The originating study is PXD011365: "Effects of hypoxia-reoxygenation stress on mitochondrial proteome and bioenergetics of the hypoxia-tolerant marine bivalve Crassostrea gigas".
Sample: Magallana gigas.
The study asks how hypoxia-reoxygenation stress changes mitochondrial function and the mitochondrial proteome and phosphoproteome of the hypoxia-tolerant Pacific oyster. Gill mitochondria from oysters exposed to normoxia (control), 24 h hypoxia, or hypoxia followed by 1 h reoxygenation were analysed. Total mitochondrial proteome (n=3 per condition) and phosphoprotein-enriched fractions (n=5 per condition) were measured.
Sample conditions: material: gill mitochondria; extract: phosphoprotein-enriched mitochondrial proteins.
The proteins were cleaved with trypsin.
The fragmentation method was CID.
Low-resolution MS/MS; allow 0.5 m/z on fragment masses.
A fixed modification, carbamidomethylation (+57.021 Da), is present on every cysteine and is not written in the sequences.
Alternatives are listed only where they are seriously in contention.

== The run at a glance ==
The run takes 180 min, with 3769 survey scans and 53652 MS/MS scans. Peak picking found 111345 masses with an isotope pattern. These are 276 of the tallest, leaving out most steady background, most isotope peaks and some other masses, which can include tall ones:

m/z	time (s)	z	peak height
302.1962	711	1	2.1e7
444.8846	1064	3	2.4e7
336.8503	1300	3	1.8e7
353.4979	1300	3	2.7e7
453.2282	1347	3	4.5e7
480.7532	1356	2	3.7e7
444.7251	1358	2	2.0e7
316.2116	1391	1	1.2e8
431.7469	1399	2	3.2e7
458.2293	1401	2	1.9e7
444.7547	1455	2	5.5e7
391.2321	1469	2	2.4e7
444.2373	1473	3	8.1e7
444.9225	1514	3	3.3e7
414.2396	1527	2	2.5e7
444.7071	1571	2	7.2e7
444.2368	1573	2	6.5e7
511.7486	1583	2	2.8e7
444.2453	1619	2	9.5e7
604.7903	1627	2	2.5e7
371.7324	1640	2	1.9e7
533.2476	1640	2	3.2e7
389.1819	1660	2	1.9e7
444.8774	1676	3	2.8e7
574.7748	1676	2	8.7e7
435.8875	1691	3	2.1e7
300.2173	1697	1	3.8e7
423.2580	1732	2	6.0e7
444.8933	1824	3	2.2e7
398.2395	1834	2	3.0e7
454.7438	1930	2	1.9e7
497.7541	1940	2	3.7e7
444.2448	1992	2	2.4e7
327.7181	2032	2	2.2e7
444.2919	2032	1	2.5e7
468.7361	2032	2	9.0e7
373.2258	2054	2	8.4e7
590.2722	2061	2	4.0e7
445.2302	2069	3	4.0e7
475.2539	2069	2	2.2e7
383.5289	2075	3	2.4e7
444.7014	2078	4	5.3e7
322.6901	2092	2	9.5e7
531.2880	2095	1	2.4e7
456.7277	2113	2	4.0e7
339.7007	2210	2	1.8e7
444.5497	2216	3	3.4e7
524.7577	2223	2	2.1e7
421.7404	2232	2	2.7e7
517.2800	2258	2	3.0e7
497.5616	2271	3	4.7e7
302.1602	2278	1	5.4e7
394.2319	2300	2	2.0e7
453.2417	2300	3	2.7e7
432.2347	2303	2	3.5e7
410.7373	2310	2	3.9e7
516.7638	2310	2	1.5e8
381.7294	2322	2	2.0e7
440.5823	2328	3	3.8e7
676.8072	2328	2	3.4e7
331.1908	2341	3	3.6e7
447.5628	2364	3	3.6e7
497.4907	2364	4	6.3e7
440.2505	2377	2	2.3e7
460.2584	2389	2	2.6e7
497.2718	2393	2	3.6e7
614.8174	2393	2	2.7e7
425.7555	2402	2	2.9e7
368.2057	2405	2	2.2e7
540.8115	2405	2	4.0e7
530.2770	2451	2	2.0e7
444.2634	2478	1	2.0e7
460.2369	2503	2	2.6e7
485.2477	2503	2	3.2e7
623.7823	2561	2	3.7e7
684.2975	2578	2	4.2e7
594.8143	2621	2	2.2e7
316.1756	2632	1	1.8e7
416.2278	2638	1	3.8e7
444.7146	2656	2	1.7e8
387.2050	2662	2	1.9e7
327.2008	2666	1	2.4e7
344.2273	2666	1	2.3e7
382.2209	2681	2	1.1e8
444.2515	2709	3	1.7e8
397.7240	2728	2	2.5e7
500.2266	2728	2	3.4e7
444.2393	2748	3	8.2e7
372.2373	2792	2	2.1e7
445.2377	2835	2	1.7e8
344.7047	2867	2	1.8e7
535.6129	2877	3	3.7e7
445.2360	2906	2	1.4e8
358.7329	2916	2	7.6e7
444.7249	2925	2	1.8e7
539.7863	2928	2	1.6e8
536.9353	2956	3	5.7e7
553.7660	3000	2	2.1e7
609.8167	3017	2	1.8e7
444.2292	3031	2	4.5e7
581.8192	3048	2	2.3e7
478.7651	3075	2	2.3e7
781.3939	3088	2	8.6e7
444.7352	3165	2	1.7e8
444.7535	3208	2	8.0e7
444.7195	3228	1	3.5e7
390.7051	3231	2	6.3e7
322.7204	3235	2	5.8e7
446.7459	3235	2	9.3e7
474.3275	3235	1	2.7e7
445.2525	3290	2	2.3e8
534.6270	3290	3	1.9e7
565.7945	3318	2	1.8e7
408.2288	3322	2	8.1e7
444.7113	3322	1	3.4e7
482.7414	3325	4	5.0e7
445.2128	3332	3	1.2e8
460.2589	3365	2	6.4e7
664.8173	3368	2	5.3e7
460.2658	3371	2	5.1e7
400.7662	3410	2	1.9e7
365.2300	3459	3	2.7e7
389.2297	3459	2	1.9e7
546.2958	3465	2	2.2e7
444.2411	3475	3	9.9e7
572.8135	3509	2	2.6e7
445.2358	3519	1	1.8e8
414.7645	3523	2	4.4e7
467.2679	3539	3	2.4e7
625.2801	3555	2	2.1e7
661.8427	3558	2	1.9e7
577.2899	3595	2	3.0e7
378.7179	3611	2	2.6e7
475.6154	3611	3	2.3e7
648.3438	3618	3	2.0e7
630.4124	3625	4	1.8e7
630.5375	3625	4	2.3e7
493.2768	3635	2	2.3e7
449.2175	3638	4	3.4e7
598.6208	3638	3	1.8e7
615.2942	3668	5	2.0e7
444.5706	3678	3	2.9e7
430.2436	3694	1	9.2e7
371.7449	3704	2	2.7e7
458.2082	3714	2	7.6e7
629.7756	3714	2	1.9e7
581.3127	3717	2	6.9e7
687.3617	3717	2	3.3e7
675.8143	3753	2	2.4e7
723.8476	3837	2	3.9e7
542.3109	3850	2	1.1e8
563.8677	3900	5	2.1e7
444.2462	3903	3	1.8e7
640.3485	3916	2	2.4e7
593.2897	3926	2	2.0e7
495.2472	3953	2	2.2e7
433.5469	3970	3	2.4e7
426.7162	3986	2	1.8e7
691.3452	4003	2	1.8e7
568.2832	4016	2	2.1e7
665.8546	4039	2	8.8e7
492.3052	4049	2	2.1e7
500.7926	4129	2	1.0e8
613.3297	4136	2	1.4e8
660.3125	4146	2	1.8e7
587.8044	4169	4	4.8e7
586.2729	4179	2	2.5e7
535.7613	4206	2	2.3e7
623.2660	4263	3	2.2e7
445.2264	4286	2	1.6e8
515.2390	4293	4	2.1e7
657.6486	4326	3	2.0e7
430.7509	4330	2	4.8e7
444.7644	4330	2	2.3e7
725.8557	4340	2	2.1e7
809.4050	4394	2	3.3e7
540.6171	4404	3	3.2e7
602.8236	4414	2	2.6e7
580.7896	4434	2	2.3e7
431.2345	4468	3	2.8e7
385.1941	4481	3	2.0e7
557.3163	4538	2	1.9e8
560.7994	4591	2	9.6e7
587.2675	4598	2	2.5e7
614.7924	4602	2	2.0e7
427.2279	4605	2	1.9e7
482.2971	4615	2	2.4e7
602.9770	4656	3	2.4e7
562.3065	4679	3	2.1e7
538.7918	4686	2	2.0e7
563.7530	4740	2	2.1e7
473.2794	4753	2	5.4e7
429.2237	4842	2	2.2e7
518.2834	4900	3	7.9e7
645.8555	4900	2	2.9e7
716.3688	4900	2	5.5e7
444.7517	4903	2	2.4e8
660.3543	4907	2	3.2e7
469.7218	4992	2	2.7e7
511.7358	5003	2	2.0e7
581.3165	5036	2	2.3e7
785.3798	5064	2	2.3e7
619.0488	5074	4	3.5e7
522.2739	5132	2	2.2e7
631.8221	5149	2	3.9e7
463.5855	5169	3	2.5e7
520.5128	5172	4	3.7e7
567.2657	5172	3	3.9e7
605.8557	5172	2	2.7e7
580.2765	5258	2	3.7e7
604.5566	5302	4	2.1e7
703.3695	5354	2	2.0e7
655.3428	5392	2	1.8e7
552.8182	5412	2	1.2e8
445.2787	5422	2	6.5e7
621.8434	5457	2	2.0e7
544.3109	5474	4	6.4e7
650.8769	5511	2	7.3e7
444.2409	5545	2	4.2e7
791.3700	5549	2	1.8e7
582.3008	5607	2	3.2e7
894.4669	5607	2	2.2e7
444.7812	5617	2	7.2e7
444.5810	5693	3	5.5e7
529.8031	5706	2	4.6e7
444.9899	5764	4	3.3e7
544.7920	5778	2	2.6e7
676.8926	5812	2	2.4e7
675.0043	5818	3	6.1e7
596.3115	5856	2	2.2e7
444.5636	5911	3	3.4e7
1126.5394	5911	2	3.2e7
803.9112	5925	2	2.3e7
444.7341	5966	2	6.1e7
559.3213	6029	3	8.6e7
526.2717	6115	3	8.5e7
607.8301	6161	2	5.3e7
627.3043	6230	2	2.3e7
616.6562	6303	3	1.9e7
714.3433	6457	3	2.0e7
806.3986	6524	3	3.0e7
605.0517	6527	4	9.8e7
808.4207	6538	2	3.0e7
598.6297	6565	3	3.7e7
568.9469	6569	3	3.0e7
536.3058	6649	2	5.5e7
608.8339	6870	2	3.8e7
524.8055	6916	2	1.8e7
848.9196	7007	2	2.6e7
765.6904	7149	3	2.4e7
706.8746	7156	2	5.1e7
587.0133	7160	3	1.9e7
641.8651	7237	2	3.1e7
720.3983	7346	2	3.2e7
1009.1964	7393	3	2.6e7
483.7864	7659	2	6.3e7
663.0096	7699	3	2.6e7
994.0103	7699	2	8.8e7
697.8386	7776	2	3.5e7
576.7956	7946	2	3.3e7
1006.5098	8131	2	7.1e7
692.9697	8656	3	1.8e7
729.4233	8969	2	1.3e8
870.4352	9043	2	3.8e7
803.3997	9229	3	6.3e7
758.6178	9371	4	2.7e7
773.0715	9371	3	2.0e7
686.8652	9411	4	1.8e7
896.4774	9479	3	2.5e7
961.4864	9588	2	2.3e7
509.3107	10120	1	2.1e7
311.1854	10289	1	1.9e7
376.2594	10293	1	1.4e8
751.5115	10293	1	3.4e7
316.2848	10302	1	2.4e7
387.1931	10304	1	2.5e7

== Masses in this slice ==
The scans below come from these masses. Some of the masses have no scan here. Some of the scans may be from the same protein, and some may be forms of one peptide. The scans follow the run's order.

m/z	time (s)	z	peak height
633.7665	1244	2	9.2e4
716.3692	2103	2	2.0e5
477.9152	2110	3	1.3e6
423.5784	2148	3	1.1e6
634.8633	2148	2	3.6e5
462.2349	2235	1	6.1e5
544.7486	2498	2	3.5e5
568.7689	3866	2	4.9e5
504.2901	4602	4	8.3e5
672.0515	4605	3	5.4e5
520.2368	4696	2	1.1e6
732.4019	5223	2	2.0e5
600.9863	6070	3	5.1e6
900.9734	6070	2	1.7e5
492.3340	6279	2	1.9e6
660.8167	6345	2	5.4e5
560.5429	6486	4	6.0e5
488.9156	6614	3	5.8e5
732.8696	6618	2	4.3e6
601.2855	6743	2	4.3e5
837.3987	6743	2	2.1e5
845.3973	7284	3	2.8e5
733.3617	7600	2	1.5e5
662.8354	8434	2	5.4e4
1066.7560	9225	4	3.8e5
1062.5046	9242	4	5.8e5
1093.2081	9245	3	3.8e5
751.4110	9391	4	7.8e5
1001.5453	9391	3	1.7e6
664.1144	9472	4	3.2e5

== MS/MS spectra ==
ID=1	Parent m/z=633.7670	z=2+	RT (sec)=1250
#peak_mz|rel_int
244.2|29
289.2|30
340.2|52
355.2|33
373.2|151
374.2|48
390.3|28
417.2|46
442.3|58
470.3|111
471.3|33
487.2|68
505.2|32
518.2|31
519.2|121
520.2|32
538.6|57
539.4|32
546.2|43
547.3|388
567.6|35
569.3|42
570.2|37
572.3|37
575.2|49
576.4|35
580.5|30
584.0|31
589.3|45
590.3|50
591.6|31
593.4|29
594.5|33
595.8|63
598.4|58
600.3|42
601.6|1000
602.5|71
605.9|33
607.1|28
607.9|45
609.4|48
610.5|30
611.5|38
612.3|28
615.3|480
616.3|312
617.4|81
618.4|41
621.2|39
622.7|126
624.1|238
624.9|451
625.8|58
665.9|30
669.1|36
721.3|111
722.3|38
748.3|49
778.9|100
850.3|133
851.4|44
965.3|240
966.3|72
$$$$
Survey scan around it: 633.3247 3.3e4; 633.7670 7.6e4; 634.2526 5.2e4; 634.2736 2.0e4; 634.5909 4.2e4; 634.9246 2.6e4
Peak labels: y3+ +NTR at 390.3; y4+ +E at 519.2; y6+ +SD at 721.3; y7+ +E at 850.3; y8+ +D at 965.3; y9++ +K at 547.3; b3+ +[Acetyl]-MKD at 417.2; b4+ +E at 546.2; b6+ +SD at 748.3; y3-NH3+ at 373.2; b5-H2O+ at 615.3; a4+ at 518.2; p-H2O++ at 624.9; y3-NH3+ isotope at 374.2; y4+ isotope at 520.2; y6+ isotope at 722.3; y7+ isotope at 851.4; y8+ isotope at 966.3
Possible identities:
1. [Acetyl]-MKDESDENTR [high, 99%]
Source protein: Mitochondrial inner membrane protease ATP23 (CGI_10018540, K1RCU4, Magallana gigas)

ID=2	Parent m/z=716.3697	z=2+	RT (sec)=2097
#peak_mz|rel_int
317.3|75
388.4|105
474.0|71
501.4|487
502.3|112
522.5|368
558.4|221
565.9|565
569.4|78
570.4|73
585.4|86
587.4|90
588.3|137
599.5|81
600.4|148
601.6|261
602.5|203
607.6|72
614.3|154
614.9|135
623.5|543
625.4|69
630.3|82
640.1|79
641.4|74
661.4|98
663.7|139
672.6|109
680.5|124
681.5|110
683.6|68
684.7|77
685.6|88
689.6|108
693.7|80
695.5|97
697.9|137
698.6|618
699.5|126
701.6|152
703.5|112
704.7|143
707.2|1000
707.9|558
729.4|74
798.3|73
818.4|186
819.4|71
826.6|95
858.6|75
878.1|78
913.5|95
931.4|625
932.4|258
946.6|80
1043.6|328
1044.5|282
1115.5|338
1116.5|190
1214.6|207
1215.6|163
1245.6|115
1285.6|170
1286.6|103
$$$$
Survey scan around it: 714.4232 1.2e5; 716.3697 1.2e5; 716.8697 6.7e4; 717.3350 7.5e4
Peak labels: y3+ +VAK at 317.3; y4+ +A at 388.4; y5+ +I at 501.4; y7+ +SD at 703.5; y8+ +D at 818.4; y9+ +K at 946.6; y9++ at 474.0; y10+ +P at 1043.6; y10++ at 522.5; y11++ +S at 565.9; y12+ +D at 1245.6; y12++ at 623.5; b6+ at 614.3; b7+ +D at 729.4; b9+ +SD at 931.4; b11+ +IA at 1115.5; b11++ at 558.4; b12+ +V at 1214.6; b13+ +A at 1285.6; b8-H2O+ at 798.3; b9-H2O+ at 913.5; p-H2O++ at 707.2; y5+ isotope at 502.3; y8+ isotope at 819.4; b9+ isotope at 932.4; b11+ isotope at 1116.5; b12+ isotope at 1215.6; b13+ isotope at 1286.6
Possible identities:
1. SVDSPKDSDIAVAK [high, 99%]
Source protein: Transmembrane protein 69 (A0A8W8IYP0, Magallana gigas)

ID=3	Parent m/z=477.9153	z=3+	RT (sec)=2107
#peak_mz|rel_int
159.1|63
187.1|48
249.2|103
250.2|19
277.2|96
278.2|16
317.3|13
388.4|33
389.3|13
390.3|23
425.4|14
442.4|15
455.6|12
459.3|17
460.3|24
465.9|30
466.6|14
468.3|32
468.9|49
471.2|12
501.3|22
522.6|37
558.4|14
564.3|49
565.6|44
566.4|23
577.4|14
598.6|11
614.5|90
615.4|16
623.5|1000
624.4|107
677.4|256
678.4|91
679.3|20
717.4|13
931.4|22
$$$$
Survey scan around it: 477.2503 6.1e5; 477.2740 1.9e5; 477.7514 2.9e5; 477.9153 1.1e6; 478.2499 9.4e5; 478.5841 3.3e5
The same neutral mass as scan 2, in a different charge state and at about the same time. The peaks in common include that scan's b9+, y4+, y5+, y10++ and y12++.
Peak labels: y4+ at 388.4; y5+ +I at 501.3; y10++ at 522.6; y12++ +DS at 623.5; b2+ +SV at 187.1; b9+ at 931.4; b5-H2O+ at 468.3; y12-H2O++ or b6+ at 614.5
Possible identities:
1. SVDSPKDSDIAVAK [high, 99%]
Source protein: Transmembrane protein 69 (A0A8W8IYP0, Magallana gigas)

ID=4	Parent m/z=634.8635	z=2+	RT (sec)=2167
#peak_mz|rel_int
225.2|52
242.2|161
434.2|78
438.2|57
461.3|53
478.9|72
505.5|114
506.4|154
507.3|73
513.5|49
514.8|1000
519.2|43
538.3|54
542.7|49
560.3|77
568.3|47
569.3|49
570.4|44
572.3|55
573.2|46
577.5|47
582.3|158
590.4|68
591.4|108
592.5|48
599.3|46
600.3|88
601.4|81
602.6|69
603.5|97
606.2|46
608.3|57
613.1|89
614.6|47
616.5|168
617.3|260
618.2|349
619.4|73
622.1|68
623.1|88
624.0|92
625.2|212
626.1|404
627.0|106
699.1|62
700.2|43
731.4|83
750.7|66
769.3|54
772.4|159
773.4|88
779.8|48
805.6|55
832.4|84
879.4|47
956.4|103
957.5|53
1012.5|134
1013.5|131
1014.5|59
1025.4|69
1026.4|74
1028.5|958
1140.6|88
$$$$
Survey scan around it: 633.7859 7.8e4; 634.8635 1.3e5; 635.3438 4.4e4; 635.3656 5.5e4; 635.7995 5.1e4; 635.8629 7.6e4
Peak labels: y4+ at 519.2; y5+ +V at 618.2; y6+ +L at 731.4; y9+ +PAI at 1012.5; y11+ +GA at 1140.6; b6+ at 538.3; b8+ +LV at 750.7; b9+ +E at 879.4; y5-H2O+ at 600.3; p-H2O++ at 626.1; y5+ isotope at 619.4
Possible identities:
1. KGAPAILVENEK [high, 99%]
Source protein: FMN_red domain-containing protein (CGI_10012025, K1PHZ2, Magallana gigas)

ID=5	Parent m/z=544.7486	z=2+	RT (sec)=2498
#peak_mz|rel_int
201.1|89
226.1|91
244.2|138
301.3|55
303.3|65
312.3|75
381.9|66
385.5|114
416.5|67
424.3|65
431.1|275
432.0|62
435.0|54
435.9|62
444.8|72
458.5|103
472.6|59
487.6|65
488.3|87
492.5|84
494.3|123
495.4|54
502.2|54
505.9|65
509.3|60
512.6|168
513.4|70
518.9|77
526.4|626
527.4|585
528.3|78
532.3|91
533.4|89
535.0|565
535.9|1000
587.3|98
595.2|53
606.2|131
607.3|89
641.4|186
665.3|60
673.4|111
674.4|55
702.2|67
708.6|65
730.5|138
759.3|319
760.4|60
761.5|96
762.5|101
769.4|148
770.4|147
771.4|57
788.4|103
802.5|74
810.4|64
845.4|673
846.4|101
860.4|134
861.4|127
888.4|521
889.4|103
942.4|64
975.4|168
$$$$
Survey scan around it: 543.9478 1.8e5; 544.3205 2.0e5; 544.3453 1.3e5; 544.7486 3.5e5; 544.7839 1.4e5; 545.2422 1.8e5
Peak labels: y3+ +YNK at 424.3; y4+ +Y at 587.3; y5+ +D at 702.2; y6+ +G at 759.3; y7+ +E at 888.4; y7++ at 444.8; y8+ +S at 975.4; y8++ at 488.3; b2+ +LS at 201.1; b5+ +EGD at 502.2; b6+ +Y at 665.3; b8+ +YN at 942.4; y2-NH3+ at 244.2; b3-H2O+ at 312.3; b7-H2O+ at 810.4; p-H2O++ at 535.9; y6+ isotope at 760.4; y7+ isotope at 889.4
Possible identities:
1. LSEGDYYNK [high, 99%]
Source protein: Mitochondrial inner membrane protease ATP23 (CGI_10018540, K1RCU4, Magallana gigas)

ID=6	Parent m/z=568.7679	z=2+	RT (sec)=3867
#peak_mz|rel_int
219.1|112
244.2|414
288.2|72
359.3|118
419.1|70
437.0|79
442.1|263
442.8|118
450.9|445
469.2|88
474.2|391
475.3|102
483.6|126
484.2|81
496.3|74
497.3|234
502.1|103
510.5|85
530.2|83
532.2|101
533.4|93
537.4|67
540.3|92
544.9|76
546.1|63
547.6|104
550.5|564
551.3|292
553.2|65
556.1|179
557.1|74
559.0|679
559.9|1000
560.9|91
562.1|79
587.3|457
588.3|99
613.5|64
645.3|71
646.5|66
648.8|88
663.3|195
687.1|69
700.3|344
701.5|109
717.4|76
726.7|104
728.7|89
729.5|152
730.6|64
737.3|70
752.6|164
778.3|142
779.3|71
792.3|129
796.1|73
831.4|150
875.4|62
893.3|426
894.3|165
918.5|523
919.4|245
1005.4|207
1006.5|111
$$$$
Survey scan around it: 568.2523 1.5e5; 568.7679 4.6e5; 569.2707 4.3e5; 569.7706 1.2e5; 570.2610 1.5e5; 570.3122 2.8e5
Peak labels: y2+ +PK at 244.2; y3+ +D at 359.3; y4+ +D at 474.2; y5+ +I at 587.3; y6+ +L at 700.3; y7+ +M at 831.4; y8+ +S at 918.5; y9+ +S at 1005.4; b2+ +MS at 219.1; b6+ at 663.3; b7+ +D at 778.3; b8+ +D at 893.3; y8-H2O++ at 450.9; b3-H2O+ at 288.2; b4-H2O+ at 419.1; b5-H2O+ at 532.2; b6-H2O+ at 645.3; b8-H2O+ at 875.4; p-H2O++ at 559.9; y4+ isotope at 475.3; y5+ isotope at 588.3; y6+ isotope at 701.5; b7+ isotope at 779.3; b8+ isotope at 894.3; y8+ isotope at 919.4; y9+ isotope at 1006.5
Possible identities:
1. MSSMLIDDPK [high, 99%]
Source protein: aldehyde dehydrogenase (NAD(+)) (CGI_10015523, K1RNB6, Magallana gigas)

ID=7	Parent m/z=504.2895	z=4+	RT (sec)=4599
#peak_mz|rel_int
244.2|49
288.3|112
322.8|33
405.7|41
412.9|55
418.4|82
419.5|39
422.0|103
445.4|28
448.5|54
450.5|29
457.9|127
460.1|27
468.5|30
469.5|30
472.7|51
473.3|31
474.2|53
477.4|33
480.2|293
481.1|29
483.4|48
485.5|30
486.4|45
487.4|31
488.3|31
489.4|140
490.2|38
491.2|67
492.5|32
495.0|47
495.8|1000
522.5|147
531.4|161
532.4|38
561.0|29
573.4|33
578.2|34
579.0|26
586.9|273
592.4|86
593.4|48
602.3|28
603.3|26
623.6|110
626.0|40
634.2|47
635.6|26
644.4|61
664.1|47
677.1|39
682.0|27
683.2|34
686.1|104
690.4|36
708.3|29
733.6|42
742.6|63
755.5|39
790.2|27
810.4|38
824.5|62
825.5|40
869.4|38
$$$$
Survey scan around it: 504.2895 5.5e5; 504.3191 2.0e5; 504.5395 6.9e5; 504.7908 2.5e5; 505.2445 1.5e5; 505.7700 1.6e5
Peak labels: y4+ at 418.4; y5+ +I at 531.4; y6+ +I at 644.4; y8++ +PT at 422.0; b9++ at 522.5; b10++ +E at 586.9; b12++ +PT at 686.1; b12+++ at 457.9; b13+++ +I at 495.8; b5-H2O+ at 592.4; b17+++ or y17-H2O+++ at 623.6; y5+ isotope at 532.4
Possible identities:
1. KIDRPGNYVEPTIITGLK [fairly high, 90%]
Source protein: aldehyde dehydrogenase (NAD(+)) (CGI_10015523, K1RNB6, Magallana gigas)

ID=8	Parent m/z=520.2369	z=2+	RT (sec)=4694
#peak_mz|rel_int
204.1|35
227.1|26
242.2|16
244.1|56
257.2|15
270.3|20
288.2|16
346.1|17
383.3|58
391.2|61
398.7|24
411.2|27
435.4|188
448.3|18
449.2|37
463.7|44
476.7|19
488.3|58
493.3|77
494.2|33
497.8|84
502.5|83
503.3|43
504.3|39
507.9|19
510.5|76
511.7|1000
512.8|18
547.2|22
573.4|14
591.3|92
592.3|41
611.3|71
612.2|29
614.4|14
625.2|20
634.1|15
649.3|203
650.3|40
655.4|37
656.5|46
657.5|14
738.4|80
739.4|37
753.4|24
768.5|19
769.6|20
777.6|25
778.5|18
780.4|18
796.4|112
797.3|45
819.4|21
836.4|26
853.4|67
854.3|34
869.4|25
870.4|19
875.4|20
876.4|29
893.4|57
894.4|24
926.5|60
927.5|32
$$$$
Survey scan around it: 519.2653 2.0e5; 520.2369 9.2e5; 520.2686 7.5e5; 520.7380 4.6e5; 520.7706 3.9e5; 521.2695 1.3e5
Peak labels: y2+ +GK at 204.1; y4+ +CE at 493.3; y6+ +GV at 649.3; y7+ +F at 796.4; y7++ at 398.7; y8+ +G at 853.4; b2+ +WG at 244.1; b3+ +F at 391.2; b5+ +GV at 547.2; b8+ +CEG at 893.4; b8-H2O+ at 875.4; y4+ isotope at 494.2; y6+ isotope at 650.3; y7+ isotope at 797.3; y8+ isotope at 854.3; b8+ isotope at 894.4
Possible identities:
1. WGFGVCEGK [high, 99%]
Source protein: Transmembrane protein 69 (A0A8W8IYP0, Magallana gigas)

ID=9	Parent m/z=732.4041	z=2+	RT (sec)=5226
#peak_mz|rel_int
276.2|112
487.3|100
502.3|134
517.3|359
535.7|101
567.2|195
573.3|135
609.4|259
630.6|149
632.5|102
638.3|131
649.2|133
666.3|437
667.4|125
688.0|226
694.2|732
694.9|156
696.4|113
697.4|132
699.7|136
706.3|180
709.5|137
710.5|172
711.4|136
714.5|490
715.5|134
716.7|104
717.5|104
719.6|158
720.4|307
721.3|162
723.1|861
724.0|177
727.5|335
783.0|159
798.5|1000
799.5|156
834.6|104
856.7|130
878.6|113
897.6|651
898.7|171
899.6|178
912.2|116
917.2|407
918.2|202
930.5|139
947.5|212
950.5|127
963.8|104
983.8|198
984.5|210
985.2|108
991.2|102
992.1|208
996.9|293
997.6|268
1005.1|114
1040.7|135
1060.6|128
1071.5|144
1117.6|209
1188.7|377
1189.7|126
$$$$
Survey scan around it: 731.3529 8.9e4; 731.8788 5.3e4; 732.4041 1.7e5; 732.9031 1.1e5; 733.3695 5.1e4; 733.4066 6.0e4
Peak labels: y4+ at 517.3; y6+ +PL at 727.5; y7+ +A at 798.5; y8+ +V at 897.6; y9+ +Y at 1060.6; y10+ +G at 1117.6; y11+ +A at 1188.7; b2+ +FQ at 276.2; b5+ +AGY at 567.2; b6+ +V at 666.3; b9+ +APL at 947.5; y6-H2O+ at 709.5; b6-NH3+ at 649.2; b7-NH3+ at 720.4; b9-NH3+ at 930.5; a6+ at 638.3; p-H2O++ at 723.1; b6+ isotope at 667.4; b7-NH3+ isotope at 721.3; y7+ isotope at 799.5; y8+ isotope at 898.7; y11+ isotope at 1189.7
Possible identities:
1. FQAGYVAPLTQIR [high, 99%]
Source protein: Methyltransferase domain-containing protein (CGI_10009356, K1QCG1, Magallana gigas)

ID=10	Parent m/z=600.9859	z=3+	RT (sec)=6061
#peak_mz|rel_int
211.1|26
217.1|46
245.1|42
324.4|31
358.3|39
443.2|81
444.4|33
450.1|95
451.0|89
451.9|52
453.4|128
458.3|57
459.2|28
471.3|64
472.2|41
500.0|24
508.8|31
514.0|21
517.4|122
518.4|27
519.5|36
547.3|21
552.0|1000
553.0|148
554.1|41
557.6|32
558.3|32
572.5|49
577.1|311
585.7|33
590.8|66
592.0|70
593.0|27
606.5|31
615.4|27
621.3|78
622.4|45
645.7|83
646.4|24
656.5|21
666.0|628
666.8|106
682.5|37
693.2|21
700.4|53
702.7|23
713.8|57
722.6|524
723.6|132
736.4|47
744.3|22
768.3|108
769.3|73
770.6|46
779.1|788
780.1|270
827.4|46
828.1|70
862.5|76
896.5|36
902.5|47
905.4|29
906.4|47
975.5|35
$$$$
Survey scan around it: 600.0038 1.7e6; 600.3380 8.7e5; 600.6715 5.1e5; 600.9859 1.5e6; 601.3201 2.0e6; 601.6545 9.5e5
Peak labels: y4+ at 458.3; y5+ +Y at 621.3; y6+ +F at 768.3; y7+ +H at 905.4; y7++ at 453.4; y10++ +QPV at 615.4; y11++ +T at 666.0; y12++ +I at 722.6; y13++ +L at 779.1; y14++ +P at 827.4; b2+ +FP at 245.1; b3+ +L at 358.3; b4+ +I at 471.3; b6+ +TQ at 700.4; b8+ +PV at 896.5; b9++ +H at 517.4; a2+ at 217.1; a4+ at 443.2
Possible identities:
1. FPLITQPVHFYGPER [high, 99%]
Source protein: FMN_red domain-containing protein (CGI_10012025, K1PHZ2, Magallana gigas)

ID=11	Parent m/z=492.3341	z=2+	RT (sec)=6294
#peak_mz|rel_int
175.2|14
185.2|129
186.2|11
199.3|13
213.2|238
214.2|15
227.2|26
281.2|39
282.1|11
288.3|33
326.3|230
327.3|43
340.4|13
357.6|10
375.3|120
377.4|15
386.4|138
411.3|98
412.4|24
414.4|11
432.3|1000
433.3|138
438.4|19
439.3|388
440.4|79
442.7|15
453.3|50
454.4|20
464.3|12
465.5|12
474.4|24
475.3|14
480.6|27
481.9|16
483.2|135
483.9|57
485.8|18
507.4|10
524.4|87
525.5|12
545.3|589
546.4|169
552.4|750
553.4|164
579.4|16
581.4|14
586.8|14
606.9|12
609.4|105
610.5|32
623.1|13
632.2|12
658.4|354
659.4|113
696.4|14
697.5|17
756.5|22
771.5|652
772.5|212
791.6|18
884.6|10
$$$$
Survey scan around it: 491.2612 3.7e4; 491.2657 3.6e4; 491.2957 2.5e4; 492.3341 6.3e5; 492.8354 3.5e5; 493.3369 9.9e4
Peak labels: y2+ +IR at 288.3; y3+ +S at 375.3; y4+ +G at 432.3; y5+ +L at 545.3; y6+ +I at 658.4; y7+ +L at 771.5; y7++ at 386.4; b2+ +VL at 213.2; b3+ +L at 326.3; b4+ +I at 439.3; b5+ +L at 552.4; b6+ +G at 609.4; a2+ at 185.2; a4+ at 411.3; a5+ at 524.4; p-H2O++ at 483.2; y4+ isotope at 433.3; b4+ isotope at 440.4; y5+ isotope at 546.4; b5+ isotope at 553.4; b6+ isotope at 610.5; y6+ isotope at 659.4; y7+ isotope at 772.5
Possible identities:
1. VLLILGSIR [high, 99%]
Source protein: FMN_red domain-containing protein (CGI_10012025, K1PHZ2, Magallana gigas)

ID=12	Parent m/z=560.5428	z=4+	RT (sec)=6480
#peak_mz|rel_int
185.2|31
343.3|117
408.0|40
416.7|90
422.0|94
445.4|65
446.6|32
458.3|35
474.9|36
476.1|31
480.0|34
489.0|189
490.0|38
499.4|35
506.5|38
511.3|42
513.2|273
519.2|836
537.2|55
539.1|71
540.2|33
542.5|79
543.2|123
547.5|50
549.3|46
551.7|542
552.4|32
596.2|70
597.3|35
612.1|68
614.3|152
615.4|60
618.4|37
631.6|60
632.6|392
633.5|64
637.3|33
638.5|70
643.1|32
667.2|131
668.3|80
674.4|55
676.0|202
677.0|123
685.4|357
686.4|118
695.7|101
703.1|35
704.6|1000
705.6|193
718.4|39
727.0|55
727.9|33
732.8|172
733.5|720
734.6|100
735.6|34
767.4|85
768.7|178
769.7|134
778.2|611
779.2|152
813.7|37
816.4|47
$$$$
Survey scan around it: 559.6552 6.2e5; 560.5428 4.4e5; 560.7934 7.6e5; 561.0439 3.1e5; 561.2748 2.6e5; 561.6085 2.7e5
Peak labels: y11++ at 632.6; y11+++ at 422.0; y12++ +S at 676.0; y14++ +FG at 778.2; y14+++ at 519.2; b6+ at 614.3; b7+ +A at 685.4; b7++ at 343.3; b10++ +FGS at 489.0; y13++ or y20+++ at 704.6; b6+ isotope at 615.4; b7+ isotope at 686.4
Possible identities:
1. QALDEGAFGSPWIVAHIN[Deamidated]GKK [medium, 65%]
Source protein: Glutathione S-transferase kappa 1 (CGI_10012550, K1PHM4, Magallana gigas), if the peptide is right

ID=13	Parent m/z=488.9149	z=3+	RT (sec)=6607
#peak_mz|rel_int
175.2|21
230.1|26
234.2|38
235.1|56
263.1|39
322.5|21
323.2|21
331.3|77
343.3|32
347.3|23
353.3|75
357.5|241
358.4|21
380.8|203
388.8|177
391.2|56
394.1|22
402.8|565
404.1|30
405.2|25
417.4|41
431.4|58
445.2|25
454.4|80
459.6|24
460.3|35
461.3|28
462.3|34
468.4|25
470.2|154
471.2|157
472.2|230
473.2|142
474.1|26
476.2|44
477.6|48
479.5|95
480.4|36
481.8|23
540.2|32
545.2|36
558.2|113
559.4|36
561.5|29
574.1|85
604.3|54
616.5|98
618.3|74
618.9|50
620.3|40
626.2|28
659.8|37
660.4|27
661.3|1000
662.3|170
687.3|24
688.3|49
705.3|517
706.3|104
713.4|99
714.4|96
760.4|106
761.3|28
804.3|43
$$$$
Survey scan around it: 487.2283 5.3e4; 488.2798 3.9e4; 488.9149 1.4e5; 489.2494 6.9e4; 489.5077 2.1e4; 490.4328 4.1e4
Peak labels: y2+ +SK at 234.2; y3+ +L at 347.3; y4+ +E at 476.2; y5+ +Q at 604.3; y6+ +G at 661.3; y7+ +V at 760.4; y7++ at 380.8; y8++ +F at 454.4; b2+ +ND at 230.1; b3+ +L at 343.3; b5+ +SQ at 558.2; b6+ +F at 705.3; b7+ +V at 804.3; b7++ at 402.8; b11++ at 616.5; b5-H2O+ at 540.2; y6+ isotope at 662.3; b6+ isotope at 706.3; y7+ isotope at 761.3
Possible identities:
1. NDLSQFVGQELSK [high, 99%]
Source protein: Electron transfer flavoprotein subunit alpha (A0A8W8HS69, Magallana gigas)

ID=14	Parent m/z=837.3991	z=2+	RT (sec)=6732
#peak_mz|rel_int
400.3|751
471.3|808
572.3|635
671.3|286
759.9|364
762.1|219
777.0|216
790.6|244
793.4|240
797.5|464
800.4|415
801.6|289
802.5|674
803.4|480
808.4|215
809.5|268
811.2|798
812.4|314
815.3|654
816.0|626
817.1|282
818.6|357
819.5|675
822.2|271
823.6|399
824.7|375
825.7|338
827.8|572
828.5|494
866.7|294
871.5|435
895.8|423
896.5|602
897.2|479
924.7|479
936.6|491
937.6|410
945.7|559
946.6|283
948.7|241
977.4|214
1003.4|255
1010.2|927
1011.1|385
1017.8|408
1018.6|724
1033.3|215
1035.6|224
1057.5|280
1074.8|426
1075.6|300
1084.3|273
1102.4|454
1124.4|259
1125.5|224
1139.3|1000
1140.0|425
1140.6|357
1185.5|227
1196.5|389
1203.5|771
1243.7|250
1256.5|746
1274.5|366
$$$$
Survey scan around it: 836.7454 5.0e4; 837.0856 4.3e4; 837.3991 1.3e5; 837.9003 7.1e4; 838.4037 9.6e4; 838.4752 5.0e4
Peak labels: y3+ +PQR at 400.3; y4+ +A at 471.3; y5+ +T at 572.3; y6+ +V at 671.3; y7+ +E at 800.4; y8+ +A at 871.5; y9+ +W at 1057.5; b8+ at 1003.4; b9+ +V at 1102.4; b10+ +T at 1203.5; b11+ +A at 1274.5; b10-H2O+ at 1185.5; p-H2O++ at 828.5
Possible identities:
1. EAWETWAEVTAPQR [high, 99%]
Source protein: a variant or close relative of aldehyde dehydrogenase (NAD(+)) (CGI_10015523, K1RNB6, Magallana gigas)

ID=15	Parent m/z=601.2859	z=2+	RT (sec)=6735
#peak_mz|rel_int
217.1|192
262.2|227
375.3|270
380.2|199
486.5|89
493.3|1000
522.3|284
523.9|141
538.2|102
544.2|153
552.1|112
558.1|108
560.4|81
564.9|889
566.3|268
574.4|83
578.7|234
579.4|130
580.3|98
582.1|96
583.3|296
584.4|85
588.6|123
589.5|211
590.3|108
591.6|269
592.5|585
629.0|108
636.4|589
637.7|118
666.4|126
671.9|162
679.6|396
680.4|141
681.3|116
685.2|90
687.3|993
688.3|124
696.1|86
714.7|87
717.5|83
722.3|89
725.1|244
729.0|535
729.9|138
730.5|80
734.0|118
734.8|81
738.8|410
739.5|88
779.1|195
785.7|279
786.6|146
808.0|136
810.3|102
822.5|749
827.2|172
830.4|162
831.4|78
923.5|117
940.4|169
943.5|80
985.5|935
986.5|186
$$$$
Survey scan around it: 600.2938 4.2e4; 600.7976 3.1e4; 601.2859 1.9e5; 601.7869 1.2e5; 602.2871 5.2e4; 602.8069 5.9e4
Peak labels: y2+ +SR at 262.2; y3+ +L at 375.3; y4+ +F at 522.3; y5+ +N at 636.4; y6+ +W at 822.5; y7+ +Y at 985.5; y7++ at 493.3; y8++ +E at 558.1; b2+ +SE at 217.1; b3+ +Y at 380.2; b4+ +W at 566.3; b7+ +NFL at 940.4; b6-NH3+ at 810.3; b7-NH3+ at 923.5; p-H2O++ at 592.5; y7+ isotope at 986.5
Possible identities:
1. SEYWNFLSR [high, 99%]
Source protein: Protein farnesyltransferase/geranylgeranyltransferase type-1 subunit alpha (CGI_10023269, K1QXR6, Magallana gigas)

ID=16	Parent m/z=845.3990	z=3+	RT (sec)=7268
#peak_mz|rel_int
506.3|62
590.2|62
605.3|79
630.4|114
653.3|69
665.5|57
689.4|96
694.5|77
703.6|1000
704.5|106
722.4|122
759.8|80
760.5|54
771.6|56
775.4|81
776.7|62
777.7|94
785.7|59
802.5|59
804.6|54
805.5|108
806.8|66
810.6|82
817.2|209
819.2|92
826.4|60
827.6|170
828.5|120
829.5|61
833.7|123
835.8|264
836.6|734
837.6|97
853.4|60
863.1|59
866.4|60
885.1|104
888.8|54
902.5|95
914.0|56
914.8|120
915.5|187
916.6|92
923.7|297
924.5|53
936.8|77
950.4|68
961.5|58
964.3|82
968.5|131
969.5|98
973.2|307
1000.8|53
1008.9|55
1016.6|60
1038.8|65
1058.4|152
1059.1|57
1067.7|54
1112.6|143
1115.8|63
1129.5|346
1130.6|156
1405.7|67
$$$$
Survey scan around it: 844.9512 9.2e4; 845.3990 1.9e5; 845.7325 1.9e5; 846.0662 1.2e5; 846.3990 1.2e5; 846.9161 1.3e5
Peak labels: y7+ at 665.5; y8+ +G at 722.4; y15+ at 1405.7; y15++ at 703.6; y16++ +I at 759.8; y17++ +N at 817.2; y18++ +V at 866.4; y19++ +N at 923.7; y20++ +V at 973.2; y22++ +GI at 1058.4; b6+ at 590.2; b7+ +V at 689.4; b9+ +NV at 902.5; b10+ +N at 1016.6; b11+ +I at 1129.5; b11-NH3+ at 1112.6; a8+ at 775.4; b20++ or y20-H2O++ at 964.3; b11+ isotope at 1130.6
Possible identities:
1. GSDCGIVNVNIPTN[Deamidated]GAEIGGAFGGEK [fairly high, 85%]
Source protein: aldehyde dehydrogenase (NAD(+)) (CGI_10015523, K1RNB6, Magallana gigas)

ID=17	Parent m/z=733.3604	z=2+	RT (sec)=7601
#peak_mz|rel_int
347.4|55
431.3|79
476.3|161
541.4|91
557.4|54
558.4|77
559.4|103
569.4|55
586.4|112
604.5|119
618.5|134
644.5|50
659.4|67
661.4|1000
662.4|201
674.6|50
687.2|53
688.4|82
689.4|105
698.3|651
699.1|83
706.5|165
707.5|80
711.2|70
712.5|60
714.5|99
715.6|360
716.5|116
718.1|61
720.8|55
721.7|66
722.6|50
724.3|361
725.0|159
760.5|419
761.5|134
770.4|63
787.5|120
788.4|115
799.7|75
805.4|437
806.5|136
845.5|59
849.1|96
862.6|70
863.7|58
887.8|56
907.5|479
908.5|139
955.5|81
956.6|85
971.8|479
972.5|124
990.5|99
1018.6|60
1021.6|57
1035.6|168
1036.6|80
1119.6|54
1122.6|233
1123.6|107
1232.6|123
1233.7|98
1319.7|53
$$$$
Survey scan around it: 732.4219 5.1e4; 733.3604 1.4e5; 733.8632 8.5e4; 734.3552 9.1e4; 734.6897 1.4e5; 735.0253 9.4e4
Relative to scan 13, this peptide measures about 0.98 Da heavier. Shared peaks include scan 13's y3+, y4+, y5+, y6+ and y7+.
Peak labels: y3+ +LSK at 347.4; y4+ +E at 476.3; y5+ +Q at 604.5; y6+ +G at 661.4; y7+ +V at 760.5; y8+ +F at 907.5; y9+ +Q at 1035.6; y10+ +S at 1122.6; y11++ +L at 618.5; b4+ at 431.3; b5+ +Q at 559.4; b6+ +F at 706.5; b7+ +V at 805.4; b9+ +GQ at 990.5; b10+ +E at 1119.6; b11+ +L at 1232.6; b12+ +S at 1319.7; y5-H2O+ at 586.4; y6-NH3+ at 644.5; y9-NH3+ at 1018.6; b5-H2O+ at 541.4; b6-H2O+ at 688.4; b6-NH3+ at 689.4; b7-H2O+ at 787.5; b8-NH3+ at 845.5; b9-H2O+ at 972.5; p-H2O++ at 724.3; y6+ isotope at 662.4; b6+ isotope at 707.5; y7+ isotope at 761.5; b7+ isotope at 806.5; y8+ isotope at 908.5; y9+ isotope at 1036.6; y10+ isotope at 1123.6; b11+ isotope at 1233.7
Possible identities:
1. N[Deamidated]DLSQFVGQELSK [high, 98%]
Source protein: Electron transfer flavoprotein subunit alpha (A0A8W8HS69, Magallana gigas)

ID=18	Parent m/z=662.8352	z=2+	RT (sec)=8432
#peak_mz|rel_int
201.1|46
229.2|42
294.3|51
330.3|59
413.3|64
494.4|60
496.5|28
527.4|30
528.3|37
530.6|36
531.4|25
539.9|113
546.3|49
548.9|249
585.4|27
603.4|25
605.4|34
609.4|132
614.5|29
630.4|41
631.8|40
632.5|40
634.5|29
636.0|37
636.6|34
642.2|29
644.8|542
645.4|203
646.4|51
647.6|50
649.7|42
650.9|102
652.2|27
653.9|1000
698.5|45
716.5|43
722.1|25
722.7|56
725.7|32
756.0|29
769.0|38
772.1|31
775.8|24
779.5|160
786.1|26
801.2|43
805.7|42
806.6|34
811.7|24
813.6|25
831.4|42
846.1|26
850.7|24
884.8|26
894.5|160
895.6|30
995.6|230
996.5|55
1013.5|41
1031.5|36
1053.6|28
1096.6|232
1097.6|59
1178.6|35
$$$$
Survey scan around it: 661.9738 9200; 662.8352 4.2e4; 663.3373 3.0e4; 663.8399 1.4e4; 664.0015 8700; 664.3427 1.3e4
Peak labels: y2+ +FK at 294.3; y4+ +SI at 494.4; y5+ +D at 609.4; y7+ +GL at 779.5; y8+ +D at 894.5; y9+ +T at 995.6; y10+ +T at 1096.6; y10++ at 548.9; y11++ +L at 605.4; b2+ +DL at 229.2; b3+ +T at 330.3; b5+ +TD at 546.3; b6+ +G at 603.4; b7+ +L at 716.5; b8+ +D at 831.4; b10+ +SI at 1031.5; b11+ +F at 1178.6; y10-H2O++ at 539.9; b4-H2O+ at 413.3; b5-H2O+ at 528.3; b7-H2O+ at 698.5; b10-H2O+ at 1013.5; a2+ at 201.1; p-H2O++ at 653.9; y8+ isotope at 895.6; y9+ isotope at 996.5; y10+ isotope at 1097.6
Possible identities:
1. DLTTDGLDSIFK [high, 99%]
Source protein: HEAT repeat-containing protein 7A (A0A8W8KF32, Magallana gigas)

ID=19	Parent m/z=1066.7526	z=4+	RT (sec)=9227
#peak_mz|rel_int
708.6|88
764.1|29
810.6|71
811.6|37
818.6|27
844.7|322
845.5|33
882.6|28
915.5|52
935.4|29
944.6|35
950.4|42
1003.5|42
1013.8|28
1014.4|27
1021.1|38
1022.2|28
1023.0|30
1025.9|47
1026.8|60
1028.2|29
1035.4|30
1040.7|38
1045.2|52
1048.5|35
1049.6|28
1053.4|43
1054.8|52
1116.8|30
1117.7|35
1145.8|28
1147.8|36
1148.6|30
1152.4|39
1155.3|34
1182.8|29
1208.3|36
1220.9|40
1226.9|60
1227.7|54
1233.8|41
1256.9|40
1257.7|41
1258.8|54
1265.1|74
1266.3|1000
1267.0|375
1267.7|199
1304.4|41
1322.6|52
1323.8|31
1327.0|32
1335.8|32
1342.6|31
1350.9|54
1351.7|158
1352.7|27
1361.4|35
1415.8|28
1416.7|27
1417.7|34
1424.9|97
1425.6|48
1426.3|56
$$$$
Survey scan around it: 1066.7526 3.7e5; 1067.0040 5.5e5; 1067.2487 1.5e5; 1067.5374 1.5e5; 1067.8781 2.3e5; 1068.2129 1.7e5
Peak labels: y23++ at 1266.3; y23+++ at 844.7; y26++ +FGI at 1424.9; b9+ at 915.5; b14++ at 708.6
Possible identities:
1. AITGELGCLSVSNIFGIPTVQNAFDEEGNPKNDHM[Oxidation]ESGAK selected as M+1 [low, 60%]
2. AITGELGCLSVSN[Deamidated]IFGIPTVQNAFDEEGNPKNDHM[Oxidation]ESGAK [very low, 15%]
Source protein: FMN_red domain-containing protein (CGI_10012025, K1PHZ2, Magallana gigas), if the peptide is right

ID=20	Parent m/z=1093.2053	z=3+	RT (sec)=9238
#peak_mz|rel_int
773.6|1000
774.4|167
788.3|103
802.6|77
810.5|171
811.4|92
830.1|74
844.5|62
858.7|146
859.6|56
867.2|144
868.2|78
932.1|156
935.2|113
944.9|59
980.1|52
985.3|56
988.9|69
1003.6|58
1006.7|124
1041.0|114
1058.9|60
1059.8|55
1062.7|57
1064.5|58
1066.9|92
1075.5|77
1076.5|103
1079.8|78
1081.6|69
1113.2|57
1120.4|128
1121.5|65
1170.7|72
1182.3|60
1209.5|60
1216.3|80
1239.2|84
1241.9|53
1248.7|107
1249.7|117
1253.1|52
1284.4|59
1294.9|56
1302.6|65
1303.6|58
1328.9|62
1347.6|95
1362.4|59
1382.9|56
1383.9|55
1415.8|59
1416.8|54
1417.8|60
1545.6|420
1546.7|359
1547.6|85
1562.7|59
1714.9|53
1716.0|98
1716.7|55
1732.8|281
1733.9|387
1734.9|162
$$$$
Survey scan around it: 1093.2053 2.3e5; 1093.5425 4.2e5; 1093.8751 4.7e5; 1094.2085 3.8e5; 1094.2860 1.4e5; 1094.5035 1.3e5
Peak labels: y7+ at 788.3; y8+ +F at 935.2; y10+ +NA at 1120.4; y11+ +Q at 1248.7; y12+ +V at 1347.6; y14+ +PT at 1545.6; y14++ at 773.6; y15++ +I at 830.1; y16++ +G at 858.7; y17++ +F at 932.1; b13+ at 1302.6; b14+ +I at 1415.8; b15+ +F at 1562.7; b16++ +G at 810.5; b17+ +I at 1732.8; b17++ at 867.2; b20-H2O++ at 1006.7; y10+ isotope at 1121.5; b13+ isotope at 1303.6; b14+ isotope at 1416.8; y14+ isotope at 1546.7
Possible identities:
1. AITGELGCLSVSNIFGIPTVQNAFDEEGNPK [fairly high, 90%]
Source protein: FMN_red domain-containing protein (CGI_10012025, K1PHZ2, Magallana gigas)

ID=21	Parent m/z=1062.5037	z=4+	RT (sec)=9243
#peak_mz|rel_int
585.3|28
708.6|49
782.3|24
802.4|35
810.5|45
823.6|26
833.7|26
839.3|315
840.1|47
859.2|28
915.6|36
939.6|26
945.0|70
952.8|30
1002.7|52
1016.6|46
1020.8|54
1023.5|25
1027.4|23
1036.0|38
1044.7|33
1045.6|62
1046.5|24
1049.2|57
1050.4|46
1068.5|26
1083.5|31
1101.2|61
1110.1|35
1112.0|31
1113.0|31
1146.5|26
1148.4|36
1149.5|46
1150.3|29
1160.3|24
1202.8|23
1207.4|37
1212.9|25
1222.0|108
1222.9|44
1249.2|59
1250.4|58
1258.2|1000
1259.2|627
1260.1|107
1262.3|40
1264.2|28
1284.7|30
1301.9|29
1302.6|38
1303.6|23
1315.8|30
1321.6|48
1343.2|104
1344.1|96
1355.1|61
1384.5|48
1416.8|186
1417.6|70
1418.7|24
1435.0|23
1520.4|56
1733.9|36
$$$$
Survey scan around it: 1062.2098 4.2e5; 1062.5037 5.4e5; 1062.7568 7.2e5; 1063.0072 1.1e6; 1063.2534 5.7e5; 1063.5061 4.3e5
Relative to scan 20, this peptide measures about 969.39 Da heavier. Shared peaks include that scan's b13+. Moved by the same mass, divided by the ion's charge: that scan's y14++ to 1258.2 (y23++ here), y16++ to 1343.2 (y25++ here), y17++ to 1416.8 (y26++ here).
Peak labels: y13+ at 1384.5; y23++ at 1258.2; y23+++ at 839.3; y25++ +GI at 1343.2; y26++ +F at 1416.8; y34+++ at 1222.0; b6+ at 585.3; b8+ +GC at 802.4; b13+ at 1302.6; b11-H2O+ at 1083.5; b13+ isotope at 1303.6
Possible identities:
1. AITGELGCLSVSNIFGIPTVQNAFDEEGNPKNDHMESGAK [fairly high, 90%]
Source protein: FMN_red domain-containing protein (CGI_10012025, K1PHZ2, Magallana gigas)

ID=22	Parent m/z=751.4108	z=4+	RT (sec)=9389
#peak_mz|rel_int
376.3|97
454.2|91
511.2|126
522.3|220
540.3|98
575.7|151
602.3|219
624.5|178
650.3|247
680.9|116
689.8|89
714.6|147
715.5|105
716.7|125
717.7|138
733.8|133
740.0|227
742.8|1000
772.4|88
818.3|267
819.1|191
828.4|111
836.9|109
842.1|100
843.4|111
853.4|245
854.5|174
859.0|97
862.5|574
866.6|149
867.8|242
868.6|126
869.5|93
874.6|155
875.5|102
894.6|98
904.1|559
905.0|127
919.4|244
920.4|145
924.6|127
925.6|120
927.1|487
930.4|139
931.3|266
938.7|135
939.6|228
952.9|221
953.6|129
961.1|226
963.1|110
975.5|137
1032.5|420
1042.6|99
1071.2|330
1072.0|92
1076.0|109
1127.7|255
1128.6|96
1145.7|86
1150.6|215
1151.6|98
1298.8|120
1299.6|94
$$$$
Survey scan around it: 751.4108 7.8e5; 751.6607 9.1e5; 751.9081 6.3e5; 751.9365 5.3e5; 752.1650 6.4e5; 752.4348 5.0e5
Peak labels: y4+ at 522.3; y5+ +Q at 650.3; y7+ +IV at 862.5; y8+ +G at 919.4; y16++ at 927.1; y19++ +PEA at 1076.0; b8+ at 853.4; b10++ +PE at 540.3; b11+ +A at 1150.6; b12++ +P at 624.5; b13++ +I at 680.9; b15++ +FQ at 818.3; b18++ +VAD at 961.1; b19++ +Y at 1042.6; b20++ +G at 1071.2; b21++ +I at 1127.7; b24++ +VQD at 1298.8; b17-H2O++ at 894.6; y8+ isotope at 920.4; b11+ isotope at 1151.6
Possible identities:
1. VIVAINKDPEAPIFQVADYGIVQDLFK [high, 99%]
Source protein: Electron transfer flavoprotein subunit alpha (A0A8W8HS69, Magallana gigas)

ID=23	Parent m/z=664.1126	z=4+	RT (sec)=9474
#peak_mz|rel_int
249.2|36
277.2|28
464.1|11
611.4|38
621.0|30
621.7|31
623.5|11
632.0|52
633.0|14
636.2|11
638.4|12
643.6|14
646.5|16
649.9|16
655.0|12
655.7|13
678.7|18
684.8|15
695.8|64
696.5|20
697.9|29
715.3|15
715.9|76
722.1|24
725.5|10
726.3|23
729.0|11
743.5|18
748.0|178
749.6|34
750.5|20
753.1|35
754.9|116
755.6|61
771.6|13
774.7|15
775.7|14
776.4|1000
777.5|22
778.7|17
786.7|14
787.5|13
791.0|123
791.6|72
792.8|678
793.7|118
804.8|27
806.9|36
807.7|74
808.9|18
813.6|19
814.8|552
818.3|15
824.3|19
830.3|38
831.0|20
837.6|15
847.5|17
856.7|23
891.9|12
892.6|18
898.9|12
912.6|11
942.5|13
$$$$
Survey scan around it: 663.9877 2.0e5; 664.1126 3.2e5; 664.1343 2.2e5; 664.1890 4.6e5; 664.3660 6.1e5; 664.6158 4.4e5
Peak labels: y14++ at 722.1; y16++ +GI at 806.9; y17++ +V at 856.7; y23+++ at 791.0; y24+++ +A at 814.8
Possible identities:
1. IVAPDLYVAVGISGAIQHLAGMKDSK [fairly high, 90%]
Source protein: Electron transfer flavoprotein subunit alpha (A0A8W8HS69, Magallana gigas)

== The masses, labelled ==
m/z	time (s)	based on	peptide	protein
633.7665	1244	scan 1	[Acetyl]-MKDESDENTR	Mitochondrial inner membrane protease ATP23 (K1RCU4)
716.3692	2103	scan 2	SVDSPKDSDIAVAK	Transmembrane protein 69 (A0A8W8IYP0)
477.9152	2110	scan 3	SVDSPKDSDIAVAK	Transmembrane protein 69 (A0A8W8IYP0)
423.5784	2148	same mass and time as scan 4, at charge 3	KGAPAILVENEK	FMN_red domain-containing protein (K1PHZ2)
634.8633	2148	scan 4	KGAPAILVENEK	FMN_red domain-containing protein (K1PHZ2)
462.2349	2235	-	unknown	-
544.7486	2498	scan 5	LSEGDYYNK	Mitochondrial inner membrane protease ATP23 (K1RCU4)
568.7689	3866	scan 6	MSSMLIDDPK	aldehyde dehydrogenase (NAD(+)) (K1RNB6)
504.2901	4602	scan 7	KIDRPGNYVEPTIITGLK	aldehyde dehydrogenase (NAD(+)) (K1RNB6)
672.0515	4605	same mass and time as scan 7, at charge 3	KIDRPGNYVEPTIITGLK	aldehyde dehydrogenase (NAD(+)) (K1RNB6)
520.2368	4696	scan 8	WGFGVCEGK	Transmembrane protein 69 (A0A8W8IYP0)
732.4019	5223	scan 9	FQAGYVAPLTQIR	Methyltransferase domain-containing protein (K1QCG1)
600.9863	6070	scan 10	FPLITQPVHFYGPER	FMN_red domain-containing protein (K1PHZ2)
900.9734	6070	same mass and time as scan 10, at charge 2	FPLITQPVHFYGPER	FMN_red domain-containing protein (K1PHZ2)
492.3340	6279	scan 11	VLLILGSIR	FMN_red domain-containing protein (K1PHZ2)
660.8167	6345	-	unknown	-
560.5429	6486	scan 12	QALDEGAFGSPWIVAHIN[Deamidated]GKK (uncertain)	Glutathione S-transferase kappa 1 (K1PHM4), if the peptide is right
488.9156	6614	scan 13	NDLSQFVGQELSK	Electron transfer flavoprotein subunit alpha (A0A8W8HS69)
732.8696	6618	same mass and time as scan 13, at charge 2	NDLSQFVGQELSK	Electron transfer flavoprotein subunit alpha (A0A8W8HS69)
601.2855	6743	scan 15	SEYWNFLSR	Protein farnesyltransferase/geranylgeranyltransferase type-1 subunit alpha (K1QXR6)
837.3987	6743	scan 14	EAWETWAEVTAPQR	a variant or close relative of aldehyde dehydrogenase (NAD(+)) (K1RNB6)
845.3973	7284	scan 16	GSDCGIVNVNIPTN[Deamidated]GAEIGGAFGGEK	aldehyde dehydrogenase (NAD(+)) (K1RNB6)
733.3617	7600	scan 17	N[Deamidated]DLSQFVGQELSK	Electron transfer flavoprotein subunit alpha (A0A8W8HS69)
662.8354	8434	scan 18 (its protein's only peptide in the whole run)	DLTTDGLDSIFK	HEAT repeat-containing protein 7A (A0A8W8KF32) (rests on one peptide)
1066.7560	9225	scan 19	AITGELGCLSVSNIFGIPTVQNAFDEEGNPKNDHM[Oxidation]ESGAK selected as M+1 (uncertain)	FMN_red domain-containing protein (K1PHZ2), if the peptide is right
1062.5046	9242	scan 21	AITGELGCLSVSNIFGIPTVQNAFDEEGNPKNDHMESGAK	FMN_red domain-containing protein (K1PHZ2)
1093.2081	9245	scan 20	AITGELGCLSVSNIFGIPTVQNAFDEEGNPK	FMN_red domain-containing protein (K1PHZ2)
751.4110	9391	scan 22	VIVAINKDPEAPIFQVADYGIVQDLFK	Electron transfer flavoprotein subunit alpha (A0A8W8HS69)
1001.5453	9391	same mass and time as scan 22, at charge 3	VIVAINKDPEAPIFQVADYGIVQDLFK	Electron transfer flavoprotein subunit alpha (A0A8W8HS69)
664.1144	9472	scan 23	IVAPDLYVAVGISGAIQHLAGMKDSK	Electron transfer flavoprotein subunit alpha (A0A8W8HS69)

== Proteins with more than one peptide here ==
- Scans 1 and 5: 2 peptides of Mitochondrial inner membrane protease ATP23 (CGI_10018540, K1RCU4, Magallana gigas). These scans cover residues 1-10 and 221-229 of its 247 residues.
- Scans 2, 3 and 8: 2 peptides of Transmembrane protein 69 (A0A8W8IYP0, Magallana gigas). These scans cover residues 141-149 and 234-247 of its 257 residues.
- Scans 4, 10, 11, 20 and 21: 5 peptides of FMN_red domain-containing protein (CGI_10012025, K1PHZ2, Magallana gigas). These scans cover residues 9-17, 50-76 and 137-176 of its 200 residues. Scan 19 may belong here too.
- Scans 6, 7, 14 and 16: 4 peptides of aldehyde dehydrogenase (NAD(+)) (CGI_10015523, K1RNB6, Magallana gigas) or of its close relatives.
- Scans 13, 17, 22 and 23: 3 peptides of Electron transfer flavoprotein subunit alpha (A0A8W8HS69, Magallana gigas). These scans cover residues 196-208 and 271-323 of its 335 residues.